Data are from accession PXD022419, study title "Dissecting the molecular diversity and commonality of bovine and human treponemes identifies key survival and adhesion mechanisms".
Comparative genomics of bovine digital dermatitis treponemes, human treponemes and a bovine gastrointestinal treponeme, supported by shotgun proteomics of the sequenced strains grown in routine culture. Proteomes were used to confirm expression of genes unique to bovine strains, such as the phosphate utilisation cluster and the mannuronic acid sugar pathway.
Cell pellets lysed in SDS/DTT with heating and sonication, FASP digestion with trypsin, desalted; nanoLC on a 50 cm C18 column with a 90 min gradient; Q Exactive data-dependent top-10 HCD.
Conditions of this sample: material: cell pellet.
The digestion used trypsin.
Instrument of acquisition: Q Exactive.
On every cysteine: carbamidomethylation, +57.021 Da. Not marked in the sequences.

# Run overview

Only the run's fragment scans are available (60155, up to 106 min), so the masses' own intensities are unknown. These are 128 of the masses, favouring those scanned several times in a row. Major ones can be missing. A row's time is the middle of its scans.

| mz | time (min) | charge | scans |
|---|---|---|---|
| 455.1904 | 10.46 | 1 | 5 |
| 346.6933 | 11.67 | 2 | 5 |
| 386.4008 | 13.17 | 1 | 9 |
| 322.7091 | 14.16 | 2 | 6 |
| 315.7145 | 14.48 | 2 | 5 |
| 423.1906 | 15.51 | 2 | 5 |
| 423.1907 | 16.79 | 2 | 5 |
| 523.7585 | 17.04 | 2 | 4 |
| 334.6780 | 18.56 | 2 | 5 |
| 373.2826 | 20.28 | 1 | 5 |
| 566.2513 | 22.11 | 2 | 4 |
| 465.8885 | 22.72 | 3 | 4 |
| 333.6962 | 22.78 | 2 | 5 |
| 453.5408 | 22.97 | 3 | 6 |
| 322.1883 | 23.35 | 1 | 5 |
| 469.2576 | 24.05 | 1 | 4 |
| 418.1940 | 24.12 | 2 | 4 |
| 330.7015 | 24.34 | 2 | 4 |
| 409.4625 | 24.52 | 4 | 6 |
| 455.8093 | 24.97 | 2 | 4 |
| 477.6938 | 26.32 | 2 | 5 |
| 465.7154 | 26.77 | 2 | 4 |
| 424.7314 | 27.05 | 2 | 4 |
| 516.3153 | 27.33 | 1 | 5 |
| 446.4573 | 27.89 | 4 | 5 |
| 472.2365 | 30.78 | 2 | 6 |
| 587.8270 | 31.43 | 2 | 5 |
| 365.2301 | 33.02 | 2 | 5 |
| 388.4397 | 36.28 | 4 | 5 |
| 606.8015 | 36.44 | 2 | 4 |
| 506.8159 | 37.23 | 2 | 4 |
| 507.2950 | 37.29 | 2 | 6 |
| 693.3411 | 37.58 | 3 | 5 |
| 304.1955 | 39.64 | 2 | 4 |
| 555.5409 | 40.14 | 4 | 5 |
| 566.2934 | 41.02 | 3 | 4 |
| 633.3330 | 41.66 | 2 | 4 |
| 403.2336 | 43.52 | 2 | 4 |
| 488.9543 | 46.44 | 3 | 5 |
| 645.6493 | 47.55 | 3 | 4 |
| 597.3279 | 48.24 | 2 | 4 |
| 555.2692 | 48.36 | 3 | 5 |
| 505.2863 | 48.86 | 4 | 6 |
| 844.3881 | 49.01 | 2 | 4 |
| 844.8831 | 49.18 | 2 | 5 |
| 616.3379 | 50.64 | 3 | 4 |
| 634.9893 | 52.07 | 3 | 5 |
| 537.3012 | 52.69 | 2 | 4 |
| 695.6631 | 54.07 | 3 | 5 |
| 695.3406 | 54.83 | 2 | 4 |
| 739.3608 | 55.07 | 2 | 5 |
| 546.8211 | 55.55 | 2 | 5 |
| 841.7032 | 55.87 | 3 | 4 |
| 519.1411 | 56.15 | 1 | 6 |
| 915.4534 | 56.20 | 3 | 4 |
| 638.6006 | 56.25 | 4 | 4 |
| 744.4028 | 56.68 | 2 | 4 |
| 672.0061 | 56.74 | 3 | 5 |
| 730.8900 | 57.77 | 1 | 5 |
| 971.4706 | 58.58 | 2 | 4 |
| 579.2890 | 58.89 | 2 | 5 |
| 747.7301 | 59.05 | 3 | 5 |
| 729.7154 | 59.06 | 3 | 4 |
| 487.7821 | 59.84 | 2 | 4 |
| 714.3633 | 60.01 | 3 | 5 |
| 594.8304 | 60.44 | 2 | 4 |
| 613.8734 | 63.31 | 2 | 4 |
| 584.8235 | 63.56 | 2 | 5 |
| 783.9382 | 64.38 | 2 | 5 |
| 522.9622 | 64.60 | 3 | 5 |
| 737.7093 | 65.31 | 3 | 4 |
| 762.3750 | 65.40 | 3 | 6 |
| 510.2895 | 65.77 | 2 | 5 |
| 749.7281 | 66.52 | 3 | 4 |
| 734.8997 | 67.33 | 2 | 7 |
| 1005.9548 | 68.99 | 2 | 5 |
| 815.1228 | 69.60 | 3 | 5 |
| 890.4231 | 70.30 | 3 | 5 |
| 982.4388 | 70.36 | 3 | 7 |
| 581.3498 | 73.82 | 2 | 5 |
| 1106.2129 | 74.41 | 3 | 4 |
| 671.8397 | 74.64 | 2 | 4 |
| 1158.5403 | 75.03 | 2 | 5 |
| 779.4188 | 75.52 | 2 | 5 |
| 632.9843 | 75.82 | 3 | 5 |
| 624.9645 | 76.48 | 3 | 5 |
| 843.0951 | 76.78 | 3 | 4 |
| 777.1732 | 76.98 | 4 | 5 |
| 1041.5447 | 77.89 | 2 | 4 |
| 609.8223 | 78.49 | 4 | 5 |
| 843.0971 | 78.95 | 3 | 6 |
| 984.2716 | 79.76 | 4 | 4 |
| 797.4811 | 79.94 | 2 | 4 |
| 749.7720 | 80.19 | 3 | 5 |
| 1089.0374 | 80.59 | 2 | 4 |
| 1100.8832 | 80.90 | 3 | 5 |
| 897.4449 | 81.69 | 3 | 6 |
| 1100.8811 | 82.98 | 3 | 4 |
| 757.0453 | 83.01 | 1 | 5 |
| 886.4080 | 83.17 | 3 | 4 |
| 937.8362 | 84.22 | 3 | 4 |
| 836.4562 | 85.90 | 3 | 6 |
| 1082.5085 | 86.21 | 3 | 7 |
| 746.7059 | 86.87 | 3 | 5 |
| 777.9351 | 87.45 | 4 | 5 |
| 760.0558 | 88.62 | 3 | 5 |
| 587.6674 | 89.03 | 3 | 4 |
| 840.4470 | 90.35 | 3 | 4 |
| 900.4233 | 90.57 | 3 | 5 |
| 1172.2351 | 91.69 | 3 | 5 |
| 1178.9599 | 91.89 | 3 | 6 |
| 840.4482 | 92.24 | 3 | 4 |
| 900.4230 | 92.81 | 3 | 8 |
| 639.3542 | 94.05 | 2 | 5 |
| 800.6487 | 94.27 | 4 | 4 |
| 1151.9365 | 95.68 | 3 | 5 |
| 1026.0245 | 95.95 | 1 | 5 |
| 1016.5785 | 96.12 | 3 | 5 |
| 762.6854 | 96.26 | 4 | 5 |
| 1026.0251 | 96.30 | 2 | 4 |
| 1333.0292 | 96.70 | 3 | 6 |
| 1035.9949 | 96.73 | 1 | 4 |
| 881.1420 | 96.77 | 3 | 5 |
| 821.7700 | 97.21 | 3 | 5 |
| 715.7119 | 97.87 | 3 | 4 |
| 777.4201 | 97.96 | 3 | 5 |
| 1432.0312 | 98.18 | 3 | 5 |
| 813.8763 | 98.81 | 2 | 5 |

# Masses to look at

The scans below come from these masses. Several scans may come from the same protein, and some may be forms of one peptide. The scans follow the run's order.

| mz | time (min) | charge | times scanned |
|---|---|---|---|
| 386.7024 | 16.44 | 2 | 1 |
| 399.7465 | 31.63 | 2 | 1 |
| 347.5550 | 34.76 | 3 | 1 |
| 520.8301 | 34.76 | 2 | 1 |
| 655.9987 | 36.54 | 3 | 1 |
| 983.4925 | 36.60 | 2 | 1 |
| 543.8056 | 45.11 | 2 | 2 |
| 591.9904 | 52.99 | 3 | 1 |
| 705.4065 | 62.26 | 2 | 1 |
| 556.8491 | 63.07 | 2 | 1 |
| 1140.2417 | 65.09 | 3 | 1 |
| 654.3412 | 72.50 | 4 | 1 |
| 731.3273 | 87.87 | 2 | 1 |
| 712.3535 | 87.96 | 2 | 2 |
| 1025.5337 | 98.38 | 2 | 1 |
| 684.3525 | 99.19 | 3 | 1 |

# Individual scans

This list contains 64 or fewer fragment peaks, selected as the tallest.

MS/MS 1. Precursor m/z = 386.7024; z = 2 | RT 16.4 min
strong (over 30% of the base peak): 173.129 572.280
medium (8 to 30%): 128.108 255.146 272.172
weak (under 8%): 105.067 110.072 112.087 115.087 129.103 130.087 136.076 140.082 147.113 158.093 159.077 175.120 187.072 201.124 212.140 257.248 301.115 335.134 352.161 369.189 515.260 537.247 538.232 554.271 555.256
Marked peaks: 175.120 = y1 +R, 272.172 = y2 +P, 515.260 = y4 +EN, 572.280 = y5 +G, 201.124 = b2 +SI, 158.093 = y1-NH3, 255.146 = y2-NH3, 369.189 = y3-NH3, 554.271 = y5-H2O, 555.256 = y5-NH3, 173.129 = a2, 159.077 = internal GE-CO, 187.072 = internal GE, 301.115 = internal GEN, 112.087 = immonium R-NH3
Proposed sequence: SIGENPR
How sure: secure
Protein: Citrate lyase alpha chain (citF, A0AAE6IU37, Treponema phagedenis)

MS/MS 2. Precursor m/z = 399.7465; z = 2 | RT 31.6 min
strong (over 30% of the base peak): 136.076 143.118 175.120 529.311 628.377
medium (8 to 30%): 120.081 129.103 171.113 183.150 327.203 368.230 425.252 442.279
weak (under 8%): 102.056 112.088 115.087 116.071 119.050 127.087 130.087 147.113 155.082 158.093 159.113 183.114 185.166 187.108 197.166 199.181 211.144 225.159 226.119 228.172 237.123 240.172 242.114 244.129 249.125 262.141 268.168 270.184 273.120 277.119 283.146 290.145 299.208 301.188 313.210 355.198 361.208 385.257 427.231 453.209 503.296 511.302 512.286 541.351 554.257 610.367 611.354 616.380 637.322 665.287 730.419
Marked peaks: 175.120 = y1 +R, 385.257 = y3 +PI, 442.279 = y4 +G, 529.311 = y5 +S, 628.377 = y6 +V, 171.113 = b2 +GI, 270.184 = b3 +V, 158.093 = y1-NH3, 368.230 = y3-NH3, 425.252 = y4-NH3, 511.302 = y5-H2O, 512.286 = y5-NH3, 610.367 = y6-H2O, 611.354 = y6-NH3, 143.118 = a2, 127.087 = internal GP-CO, 155.082 = internal GP, 159.113 = internal VS-CO, 183.150 = internal PI-CO, 187.108 = internal VS, 211.144 = internal PI, 226.119 = internal VSG-H2O, 242.114 = internal SGP, 244.129 = internal VSG, 268.168 = internal GPI, 355.198 = internal SGPI, 112.088 = immonium R-NH3
Proposed sequence: GIVSGPIR
How sure: secure
Protein: Citrate lyase alpha chain (citF, A0AAE6IU37, Treponema phagedenis)

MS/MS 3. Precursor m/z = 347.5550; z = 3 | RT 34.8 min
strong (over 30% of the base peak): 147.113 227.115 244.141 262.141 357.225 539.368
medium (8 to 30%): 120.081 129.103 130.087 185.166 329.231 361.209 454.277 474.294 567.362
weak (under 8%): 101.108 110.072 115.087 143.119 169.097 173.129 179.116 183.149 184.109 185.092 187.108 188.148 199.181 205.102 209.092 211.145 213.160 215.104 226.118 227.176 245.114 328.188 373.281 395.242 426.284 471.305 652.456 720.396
Marked peaks: 147.113 = y1 +K, 262.141 = y2 +D, 361.209 = y3 +V, 474.294 = y4 +I, 244.141 = b2 +SR, 357.225 = b3 +I, 179.116 = b3 2+, 454.277 = b4 +P, 567.362 = b5 +I, 129.103 = y1-H2O, 130.087 = y1-NH3, 245.114 = y2-NH3, 227.115 = b2-NH3, 329.231 = a3, 426.284 = a4, 539.368 = a5, 183.149 = internal IP-CO, 185.166 = internal IV-CO, 187.108 = internal VD-CO, 199.181 = internal II-CO, 211.145 = internal IP, 213.160 = internal IV, 215.104 = internal VD, 227.176 = internal II, 328.188 = internal IVD, 101.108 = immonium K
Proposed sequence: SRIPIIVDK
How sure: secure
Protein: Citrate lyase alpha chain (citF, A0AAE6IU37, Treponema phagedenis)

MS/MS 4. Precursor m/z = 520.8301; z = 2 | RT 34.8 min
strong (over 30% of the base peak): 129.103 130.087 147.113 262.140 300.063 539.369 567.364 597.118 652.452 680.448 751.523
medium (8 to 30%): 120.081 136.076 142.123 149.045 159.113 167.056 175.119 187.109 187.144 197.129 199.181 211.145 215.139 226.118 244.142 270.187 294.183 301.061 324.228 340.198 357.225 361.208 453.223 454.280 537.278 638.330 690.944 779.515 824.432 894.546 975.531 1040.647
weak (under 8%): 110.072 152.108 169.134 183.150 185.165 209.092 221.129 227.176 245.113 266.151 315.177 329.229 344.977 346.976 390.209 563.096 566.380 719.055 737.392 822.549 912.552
Same neutral mass as scan 3, in a different charge state and at about the same time. The peaks in common include that scan's b2, b3, b4, b5, y1, y2 and y3.
Marked peaks: 147.113 = y1 +K, 262.140 = y2 +D, 361.208 = y3 +V, 244.142 = b2 +SR, 357.225 = b3 +I, 454.280 = b4 +P, 567.364 = b5 +I, 680.448 = b6 +I, 779.515 = b7 +V, 894.546 = b8 +D, 129.103 = y1-H2O, 130.087 = y1-NH3, 245.113 = y2-NH3, 340.198 = b3-NH3, 329.229 = a3, 539.369 = a5, 652.452 = a6, 751.523 = a7, 1040.647 = p, 324.228 = internal IPI
Proposed sequence: SRIPIIVDK
How sure: secure
Protein: Citrate lyase alpha chain (citF, A0AAE6IU37, Treponema phagedenis)

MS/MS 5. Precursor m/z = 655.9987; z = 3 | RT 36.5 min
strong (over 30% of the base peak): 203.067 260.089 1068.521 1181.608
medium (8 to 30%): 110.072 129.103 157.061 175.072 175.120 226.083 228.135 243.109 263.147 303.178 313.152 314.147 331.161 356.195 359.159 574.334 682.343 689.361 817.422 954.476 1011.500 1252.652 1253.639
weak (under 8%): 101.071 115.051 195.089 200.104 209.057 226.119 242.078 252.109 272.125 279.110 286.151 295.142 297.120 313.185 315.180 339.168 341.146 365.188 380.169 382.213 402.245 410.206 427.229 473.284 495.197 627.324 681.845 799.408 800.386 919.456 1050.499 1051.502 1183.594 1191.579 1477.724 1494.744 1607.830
Marked peaks: 175.120 = y1 +R, 303.178 = y3 +GA, 402.245 = y4 +V, 473.284 = y5 +A, 574.334 = y6 +T, 689.361 = y7 +D, 817.422 = y8 +Q, 954.476 = y9 +H, 1011.500 = y10 +G, 1068.521 = y11 +G, 1181.608 = y12 +I, 1252.652 = y13 +A, 1494.744 = y15 +NQ, 1607.830 = y16 +I, 203.067 = b2 +SD, 260.089 = b3 +G, 359.159 = b4 +V, 286.151 = y3-NH3, 799.408 = y8-H2O, 800.386 = y8-NH3, 1051.502 = y11-NH3, 681.845 = y14-H2O 2+, 682.343 = y14-NH3 2+, 1477.724 = y15-NH3, 242.078 = b3-H2O, 341.146 = b4-H2O, 175.072 = a2, 331.161 = a4, 115.051 = internal GG, 195.089 = internal GH, 200.104 = internal QA, 228.135 = internal IN, 243.109 = internal NQ, 252.109 = internal GGH, 272.125 = internal DGV, 314.147 = internal NQA, 356.195 = internal INQ, 380.169 = internal GGHQ, 427.229 = internal INQA, 101.071 = immonium Q, 110.072 = immonium H
Proposed sequence: SDGVINQAIGGHQDTAVGAR
How sure: secure
Protein: Citrate lyase alpha chain (citF, A0AAE6IU37, Treponema phagedenis)

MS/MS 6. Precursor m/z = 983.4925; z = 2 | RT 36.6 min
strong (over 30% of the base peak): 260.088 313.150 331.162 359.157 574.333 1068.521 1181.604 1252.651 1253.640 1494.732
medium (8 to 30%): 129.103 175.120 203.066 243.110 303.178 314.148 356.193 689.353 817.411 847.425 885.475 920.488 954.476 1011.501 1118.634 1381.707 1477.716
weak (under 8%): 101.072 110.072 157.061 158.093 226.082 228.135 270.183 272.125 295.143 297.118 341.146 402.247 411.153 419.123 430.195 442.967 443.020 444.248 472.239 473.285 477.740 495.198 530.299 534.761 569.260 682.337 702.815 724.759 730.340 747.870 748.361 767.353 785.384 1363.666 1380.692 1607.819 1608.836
The same neutral mass as scan 5, at another charge and at about the same time. Recurring here: that scan's y8, y9, y10, y11, y12, y13, y15 and y16.
Marked peaks: 175.120 = y1 +R, 303.178 = y3 +GA, 402.247 = y4 +V, 473.285 = y5 +A, 574.333 = y6 +T, 689.353 = y7 +D, 817.411 = y8 +Q, 954.476 = y9 +H, 1011.501 = y10 +G, 1068.521 = y11 +G, 534.761 = y11 2+, 1181.604 = y12 +I, 1252.651 = y13 +A, 1380.692 = y14 +Q, 1494.732 = y15 +N, 747.870 = y15 2+, 1607.819 = y16 +I, 203.066 = b2 +SD, 260.088 = b3 +G, 359.157 = b4 +V, 472.239 = b5 +I, 785.384 = b8 +NQA, 158.093 = y1-NH3, 1363.666 = y14-NH3, 682.337 = y14-NH3 2+, 1477.716 = y15-NH3, 341.146 = b4-H2O, 569.260 = b6-NH3, 331.162 = a4, 444.248 = a5, 228.135 = internal IN, 243.110 = internal NQ, 270.183 = internal GVI, 272.125 = internal DGV, 314.148 = internal NQA, 356.193 = internal INQ, 101.072 = immonium Q, 110.072 = immonium H, 1608.836 = y16 isotope
Proposed sequence: SDGVINQAIGGHQDTAVGAR
How sure: secure
Protein: Citrate lyase alpha chain (citF, A0AAE6IU37, Treponema phagedenis)

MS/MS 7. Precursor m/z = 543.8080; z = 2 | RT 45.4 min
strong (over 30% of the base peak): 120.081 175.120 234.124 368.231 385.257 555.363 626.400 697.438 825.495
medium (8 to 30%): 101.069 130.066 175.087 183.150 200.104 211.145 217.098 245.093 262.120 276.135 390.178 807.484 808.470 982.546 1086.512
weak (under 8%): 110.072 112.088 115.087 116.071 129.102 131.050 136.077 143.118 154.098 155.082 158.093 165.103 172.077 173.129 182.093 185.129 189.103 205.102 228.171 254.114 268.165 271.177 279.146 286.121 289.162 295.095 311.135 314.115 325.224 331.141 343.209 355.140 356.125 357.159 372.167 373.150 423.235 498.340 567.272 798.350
Marked peaks: 175.120 = y1 +R, 385.257 = y3 +PI, 498.340 = y4 +L, 555.363 = y5 +G, 626.400 = y6 +A, 697.438 = y7 +A, 825.495 = y8 +Q, 262.120 = b2 +NF, 390.178 = b3 +Q, 158.093 = y1-NH3, 271.177 = y2-NH3, 368.231 = y3-NH3, 808.470 = y8-NH3, 245.093 = b2-NH3, 372.167 = b3-H2O, 373.150 = b3-NH3, 234.124 = a2, 183.150 = internal LP-CO, 200.104 = internal QA, 211.145 = internal LP, 268.165 = internal GLP, 276.135 = internal FQ, 112.088 = immonium R-NH3, 120.081 = immonium F
Proposed sequence: NFQAAGLPIR
How sure: secure
Protein: Citrate lyase alpha chain (citF, A0AAE6IU37, Treponema phagedenis)

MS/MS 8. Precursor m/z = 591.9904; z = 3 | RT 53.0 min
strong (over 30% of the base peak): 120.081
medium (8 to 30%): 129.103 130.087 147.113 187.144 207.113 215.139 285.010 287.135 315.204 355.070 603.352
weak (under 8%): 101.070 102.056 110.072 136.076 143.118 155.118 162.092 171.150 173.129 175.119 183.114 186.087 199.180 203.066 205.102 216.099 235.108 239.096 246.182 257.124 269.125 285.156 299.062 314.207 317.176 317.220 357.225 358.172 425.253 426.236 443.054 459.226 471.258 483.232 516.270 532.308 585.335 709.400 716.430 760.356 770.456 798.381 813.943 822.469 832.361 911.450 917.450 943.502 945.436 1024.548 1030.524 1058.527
Marked peaks: 147.113 = y1 +K, 246.182 = y2 +V, 317.220 = y3 +A, 532.308 = y5 +TN, 603.352 = y6 +A, 716.430 = y7 +I, 813.943 = y15 2+, 235.108 = b2 +FS, 832.361 = b7, 945.436 = b8 +L, 1058.527 = b9 +L, 129.103 = y1-H2O, 130.087 = y1-NH3, 585.335 = y6-H2O, 207.113 = a2, 917.450 = a8, 186.087 = internal NA, 203.066 = internal SD, 216.099 = internal TN, 269.125 = internal ATN-H2O, 285.156 = internal NAV, 287.135 = internal ATN, 358.172 = internal ATNA, 483.232 = internal DNPR, 120.081 = immonium F
Proposed sequence: FSDNPRDLLIATNAVK
How sure: secure
Protein: Citrate lyase alpha chain (citF, A0AAE6IU37, Treponema phagedenis)

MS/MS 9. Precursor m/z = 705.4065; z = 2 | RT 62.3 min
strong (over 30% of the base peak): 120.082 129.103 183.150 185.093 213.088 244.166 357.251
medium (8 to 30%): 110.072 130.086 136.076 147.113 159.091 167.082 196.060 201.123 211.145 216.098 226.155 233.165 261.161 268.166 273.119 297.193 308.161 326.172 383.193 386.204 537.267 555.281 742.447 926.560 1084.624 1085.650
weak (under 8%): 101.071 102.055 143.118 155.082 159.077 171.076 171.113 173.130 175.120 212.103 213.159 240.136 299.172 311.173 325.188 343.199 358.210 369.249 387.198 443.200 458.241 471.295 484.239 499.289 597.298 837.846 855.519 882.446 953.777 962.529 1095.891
Marked peaks: 147.113 = y1 +K, 244.166 = y2 +P, 357.251 = y3 +L, 742.447 = y7, 926.560 = y9 +AI, 213.088 = b2 +DP, 326.172 = b3 +L, 383.193 = b4 +G, 484.239 = b5 +T, 555.281 = b6 +A, 129.103 = y1-H2O, 130.086 = y1-NH3, 226.155 = y2-H2O, 308.161 = b3-H2O, 537.267 = b6-H2O, 185.093 = a2, 143.118 = internal LG-CO, 159.077 = internal GT, 171.113 = internal LG, 173.130 = internal IS-CO, 183.150 = internal PL-CO, 201.123 = internal IS, 211.145 = internal PL, 216.098 = internal SQ, 268.166 = internal PLG, 273.119 = internal SQG, 299.172 = internal QGI, 343.199 = internal LGTA, 386.204 = internal ISQG, 101.071 = immonium Q
Proposed sequence: DPLGTAISQGILPK
How sure: secure
Protein: Citrate lyase alpha chain (citF, A0AAE6IU37, Treponema phagedenis)

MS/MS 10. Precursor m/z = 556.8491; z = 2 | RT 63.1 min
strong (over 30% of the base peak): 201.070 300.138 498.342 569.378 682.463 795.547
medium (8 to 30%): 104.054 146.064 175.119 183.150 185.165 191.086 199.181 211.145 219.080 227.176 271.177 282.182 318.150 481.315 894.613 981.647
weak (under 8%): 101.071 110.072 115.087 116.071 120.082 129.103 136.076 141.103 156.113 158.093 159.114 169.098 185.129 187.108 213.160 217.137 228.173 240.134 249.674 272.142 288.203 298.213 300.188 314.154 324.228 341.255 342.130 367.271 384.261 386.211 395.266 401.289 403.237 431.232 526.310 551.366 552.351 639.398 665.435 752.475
Marked peaks: 175.119 = y1 +R, 288.203 = y2 +I, 401.289 = y3 +L, 498.342 = y4 +P, 569.378 = y5 +A, 682.463 = y6 +L, 795.547 = y7 +I, 894.613 = y8 +V, 981.647 = y9 +S, 219.080 = b2 +MS, 318.150 = b3 +V, 431.232 = b4 +I, 158.093 = y1-NH3, 271.177 = y2-NH3, 384.261 = y3-NH3, 481.315 = y4-NH3, 552.351 = y5-NH3, 665.435 = y6-NH3, 201.070 = b2-H2O, 300.138 = b3-H2O, 526.310 = b5-H2O, 191.086 = a2, 403.237 = a4, 141.103 = internal AP-CO, 159.114 = internal SV-CO, 169.098 = internal AP, 183.150 = internal PL-CO, 185.129 = internal LA, 185.165 = internal VI-CO, 187.108 = internal SV, 199.181 = internal IL-CO, 211.145 = internal PL, 213.160 = internal VI, 227.176 = internal IL, 282.182 = internal LAP, 298.213 = internal ILA, 324.228 = internal PLI, 395.266 = internal ILAP, 104.054 = immonium M
Proposed sequence: MSVILAPLIR
How sure: secure
Protein: Citrate lyase alpha chain (citF, A0AAE6IU37, Treponema phagedenis)

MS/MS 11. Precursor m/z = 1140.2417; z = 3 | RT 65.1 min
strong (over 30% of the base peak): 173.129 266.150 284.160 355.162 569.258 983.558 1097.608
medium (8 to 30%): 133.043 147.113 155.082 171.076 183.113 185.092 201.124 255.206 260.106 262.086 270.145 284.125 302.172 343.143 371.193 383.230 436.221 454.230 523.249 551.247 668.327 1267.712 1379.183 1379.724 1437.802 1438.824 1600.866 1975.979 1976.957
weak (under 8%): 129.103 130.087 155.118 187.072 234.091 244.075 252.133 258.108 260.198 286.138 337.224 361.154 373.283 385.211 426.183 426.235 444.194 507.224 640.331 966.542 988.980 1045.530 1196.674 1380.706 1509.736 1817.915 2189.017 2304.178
Marked peaks: 147.113 = y1 +K, 260.198 = y2 +I, 373.283 = y3 +I, 983.558 = y8, 1097.608 = y9 +N, 1196.674 = y10 +V, 1267.712 = y11 +A, 1437.802 = y13 +GI, 1600.866 = y14 +Y, 1976.957 = y17 +CTD, 988.980 = y17 2+, 1045.530 = y18 2+ +I, 2304.178 = y20 +DV, 1379.183 = y25 2+, 1509.736 = y27 2+ +CT, 201.124 = b2 +VT, 302.172 = b3 +T, 129.103 = y1-H2O, 130.087 = y1-NH3, 966.542 = y8-NH3, 183.113 = b2-H2O, 284.160 = b3-H2O, 383.230 = b4-H2O, 173.129 = a2, 155.082 = internal PG, 187.072 = internal GE, 234.091 = internal CT-CO, 244.075 = internal CT-H2O, 258.108 = internal GEA, 260.106 = internal VC, 262.086 = internal CT, 284.125 = internal PGE, 286.138 = internal AVD, 343.143 = internal TVC-H2O, 355.162 = internal PGEA, 361.154 = internal TVC, 385.211 = internal AVDV, 454.230 = internal PGEAV, 569.258 = internal PGEAVD, 133.043 = immonium C(cam)
Proposed sequence: VTTVCTPGEAVDVICTDYGIAVNPNRQDIIK
How sure: secure
Protein: Citrate lyase alpha chain (citF, A0AAE6IU37, Treponema phagedenis)

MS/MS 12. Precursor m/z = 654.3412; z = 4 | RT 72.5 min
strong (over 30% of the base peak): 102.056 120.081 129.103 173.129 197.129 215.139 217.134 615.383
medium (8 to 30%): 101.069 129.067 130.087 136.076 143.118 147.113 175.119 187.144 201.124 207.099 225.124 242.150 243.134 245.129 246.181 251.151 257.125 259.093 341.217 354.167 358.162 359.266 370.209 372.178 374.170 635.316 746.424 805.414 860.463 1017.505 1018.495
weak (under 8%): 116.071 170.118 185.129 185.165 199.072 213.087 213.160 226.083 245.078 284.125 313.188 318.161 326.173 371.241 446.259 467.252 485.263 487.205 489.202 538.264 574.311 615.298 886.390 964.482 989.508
Marked peaks: 175.119 = y1 +R, 538.264 = y4 +FTD, 635.316 = y5 +P, 318.161 = y5 2+, 805.414 = y7 +AV, 1017.505 = y9 +PD, 201.124 = b2 +SI, 374.170 = y3-NH3, 173.129 = a2, 284.125 = internal PDA, 313.188 = internal LQA, 102.056 = immonium E, 120.081 = immonium F
Proposed sequence: SIEELQALAENLTGKPDAVPFTDR
How sure: probable
Protein: Citrate lyase alpha chain (citF, A0AAE6IU37, Treponema phagedenis)
Looks chimeric with: EIELEDPFENMGAQLVK (3+, m/z 654.66): 147.113 = y1, 243.134 = b2, 246.181 = y2, 359.266 = y3, 372.178 = b3, 485.263 = b4, 615.383 = y6, 746.424 = y7, 860.463 = y8, 989.508 = y9

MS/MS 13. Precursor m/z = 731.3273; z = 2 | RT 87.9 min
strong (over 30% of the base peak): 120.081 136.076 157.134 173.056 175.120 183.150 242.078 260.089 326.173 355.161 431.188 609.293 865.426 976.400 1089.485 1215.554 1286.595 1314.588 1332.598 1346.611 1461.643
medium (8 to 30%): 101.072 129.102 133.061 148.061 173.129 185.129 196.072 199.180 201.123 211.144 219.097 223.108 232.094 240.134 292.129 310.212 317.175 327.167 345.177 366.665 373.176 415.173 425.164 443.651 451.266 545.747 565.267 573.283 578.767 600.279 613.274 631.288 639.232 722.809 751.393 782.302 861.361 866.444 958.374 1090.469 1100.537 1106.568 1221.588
Marked peaks: 148.061 = y1 +E, 219.097 = y2 +A, 976.400 = y8, 1089.485 = y9 +I, 1346.611 = y12 +GSI, 173.056 = b2 +DG, 260.089 = b3 +S, 373.176 = b4 +I, 639.232 = b6 +ID[+37.9469], 1314.588 = b12, 958.374 = y8-H2O, 242.078 = b3-H2O, 355.161 = b4-H2O, 232.094 = a3, 345.177 = a4, 1286.595 = a12, 722.809 = p-NH3 2+, 1461.643 = p, 101.072 = immonium Q, 136.076 = immonium Y
Proposed sequence: DGSIIDIIYQSAE and a calcium ion in place of two protons (+37.947 Da), position not fixed by the fragments
How sure: probable
Protein: Citrate lyase alpha chain (citF, A0AAE6IU37, Treponema phagedenis)

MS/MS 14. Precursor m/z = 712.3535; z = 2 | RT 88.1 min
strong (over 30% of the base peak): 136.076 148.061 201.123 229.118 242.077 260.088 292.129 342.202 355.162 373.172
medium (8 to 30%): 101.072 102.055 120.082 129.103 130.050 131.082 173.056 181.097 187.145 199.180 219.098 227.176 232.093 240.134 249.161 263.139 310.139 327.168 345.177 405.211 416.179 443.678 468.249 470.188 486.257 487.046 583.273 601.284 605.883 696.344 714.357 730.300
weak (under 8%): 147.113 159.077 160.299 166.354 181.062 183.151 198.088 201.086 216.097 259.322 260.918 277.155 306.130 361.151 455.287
Against scan 13, this peptide measures about 37.95 Da lighter. Recurring here: scan 13's b2, b3, b4, y1 and y2. Moved by the same mass: that scan's b6 to 601.284.
Marked peaks: 148.061 = y1 +E, 219.098 = y2 +A, 306.130 = y3 +S, 173.056 = b2 +DG, 260.088 = b3 +S, 373.172 = b4 +I, 486.257 = b5 +I, 601.284 = b6 +D, 130.050 = y1-H2O, 201.086 = y2-H2O, 416.179 = y4-H2O, 242.077 = b3-H2O, 355.162 = b4-H2O, 468.249 = b5-H2O, 583.273 = b6-H2O, 232.093 = a3, 345.177 = a4, 131.082 = internal SA-CO, 159.077 = internal SA, 198.088 = internal QS-H2O, 199.180 = internal II-CO, 201.123 = internal SI, 216.097 = internal QS, 227.176 = internal II, 229.118 = internal ID, 249.161 = internal IY-CO, 277.155 = internal IY, 292.129 = internal YQ, 342.202 = internal IID, 405.211 = internal IYQ, 455.287 = internal IIDI, 101.072 = immonium Q, 102.055 = immonium E, 136.076 = immonium Y
Proposed sequence: DGSIIDIIYQSAE
How sure: secure
Protein: Citrate lyase alpha chain (citF, A0AAE6IU37, Treponema phagedenis)

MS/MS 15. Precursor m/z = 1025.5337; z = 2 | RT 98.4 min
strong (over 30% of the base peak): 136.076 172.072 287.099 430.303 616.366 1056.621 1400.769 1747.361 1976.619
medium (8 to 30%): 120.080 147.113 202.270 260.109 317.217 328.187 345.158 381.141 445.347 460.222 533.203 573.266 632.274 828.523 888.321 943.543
Marked peaks: 147.113 = y1 +K, 317.217 = y3 +GI, 430.303 = y4 +L, 616.366 = y6 +AD, 828.523 = y8 +VI, 943.543 = y9 +D, 1056.621 = y10 +L, 1400.769 = y13 +NMV, 172.072 = b2 +NG, 287.099 = b3 +D, 533.203 = b5-H2O, 632.274 = b6-H2O, 328.187 = internal VLD, 345.158 = internal VNM, 136.076 = immonium Y
Proposed sequence: NGDYTVNMVLDVIADLGIK
How sure: secure
Protein: Citrate lyase alpha chain (citF, A0AAE6IU37, Treponema phagedenis)

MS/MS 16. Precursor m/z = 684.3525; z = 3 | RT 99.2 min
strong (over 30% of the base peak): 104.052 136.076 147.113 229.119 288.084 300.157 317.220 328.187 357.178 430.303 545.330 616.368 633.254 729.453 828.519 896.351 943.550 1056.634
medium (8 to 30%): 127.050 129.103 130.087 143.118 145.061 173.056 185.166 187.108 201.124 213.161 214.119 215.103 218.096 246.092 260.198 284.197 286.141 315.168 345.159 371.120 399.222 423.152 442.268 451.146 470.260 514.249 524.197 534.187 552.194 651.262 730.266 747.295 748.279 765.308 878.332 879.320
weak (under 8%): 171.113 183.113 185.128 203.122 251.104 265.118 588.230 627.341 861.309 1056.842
Against scan 15, the neutral mass is about 0.98 Da heavier. Recurring here: scan 15's y1, y3, y4, y6, y8, y9 and y10. Moved by the same mass: scan 15's b2 to 173.056, b3 to 288.084.
Marked peaks: 147.113 = y1 +K, 260.198 = y2 +I, 317.220 = y3 +G, 430.303 = y4 +L, 545.330 = y5 +D, 616.368 = y6 +A, 729.453 = y7 +I, 828.519 = y8 +V, 943.550 = y9 +D, 1056.634 = y10 +L, 173.056 = b2 +N[+0.9840]G, 288.084 = b3 +D, 451.146 = b4 +Y, 552.194 = b5 +T, 651.262 = b6 +V, 765.308 = b7 +N, 896.351 = b8 +M, 129.103 = y1-H2O, 130.087 = y1-NH3, 534.187 = b5-H2O, 633.254 = b6-H2O, 747.295 = b7-H2O, 748.279 = b7-NH3, 878.332 = b8-H2O, 879.320 = b8-NH3, 145.061 = a2, 423.152 = a4, 524.197 = a5, 143.118 = internal LG-CO, 171.113 = internal LG, 183.113 = internal TV-H2O, 185.128 = internal IA, 185.166 = internal VL-CO, 187.108 = internal DV-CO, 201.124 = internal TV, 213.161 = internal VL, 214.119 = internal VN, 215.103 = internal DV, 218.096 = internal NM-CO, 229.119 = internal LD, 246.092 = internal NM, 265.118 = internal YT, 284.197 = internal VIA, 286.141 = internal DLG, 300.157 = internal IAD, 315.168 = internal TVN, 328.187 = internal VLD, 345.159 = internal VNM, 357.178 = internal ADLG, 399.222 = internal DVIA, 104.052 = immonium M, 136.076 = immonium Y
Proposed sequence: N[+0.9840]GDYTVNMVLDVIADLGIK
How sure: secure
Protein: Citrate lyase alpha chain (citF, A0AAE6IU37, Treponema phagedenis)

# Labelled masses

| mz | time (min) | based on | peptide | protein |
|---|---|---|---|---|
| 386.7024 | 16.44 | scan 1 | SIGENPR | citF |
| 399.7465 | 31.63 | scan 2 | GIVSGPIR | citF |
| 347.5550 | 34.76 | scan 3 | SRIPIIVDK | citF |
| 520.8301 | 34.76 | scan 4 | SRIPIIVDK | citF |
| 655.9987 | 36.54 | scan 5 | SDGVINQAIGGHQDTAVGAR | citF |
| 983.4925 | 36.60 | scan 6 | SDGVINQAIGGHQDTAVGAR | citF |
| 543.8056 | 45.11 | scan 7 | NFQAAGLPIR | citF |
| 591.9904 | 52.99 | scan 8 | FSDNPRDLLIATNAVK | citF |
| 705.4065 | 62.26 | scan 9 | DPLGTAISQGILPK | citF |
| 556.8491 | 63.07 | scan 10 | MSVILAPLIR | citF |
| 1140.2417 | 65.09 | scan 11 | VTTVCTPGEAVDVICTDYGIAVNPNRQDIIK | citF |
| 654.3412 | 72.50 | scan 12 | SIEELQALAENLTGKPDAVPFTDR | citF |
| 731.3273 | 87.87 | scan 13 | DGSIIDIIYQSAE and a calcium ion in place of two protons (+37.947 Da), position not fixed by the fragments | citF |
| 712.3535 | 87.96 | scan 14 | DGSIIDIIYQSAE | citF |
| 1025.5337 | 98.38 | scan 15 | NGDYTVNMVLDVIADLGIK | citF |
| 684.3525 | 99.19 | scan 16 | N[+0.9840]GDYTVNMVLDVIADLGIK | citF |

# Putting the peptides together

- Scans 1, 2, 3, 4, 5, 6, 7, 8, 9, 10, 11, 12, 13, 14, 15 and 16: 12 peptides of Citrate lyase alpha chain (citF, A0AAE6IU37, Treponema phagedenis). These scans cover residues 79-97, 132-145, 243-266, 342-348, 392-495 and 504-516 of its 516 residues.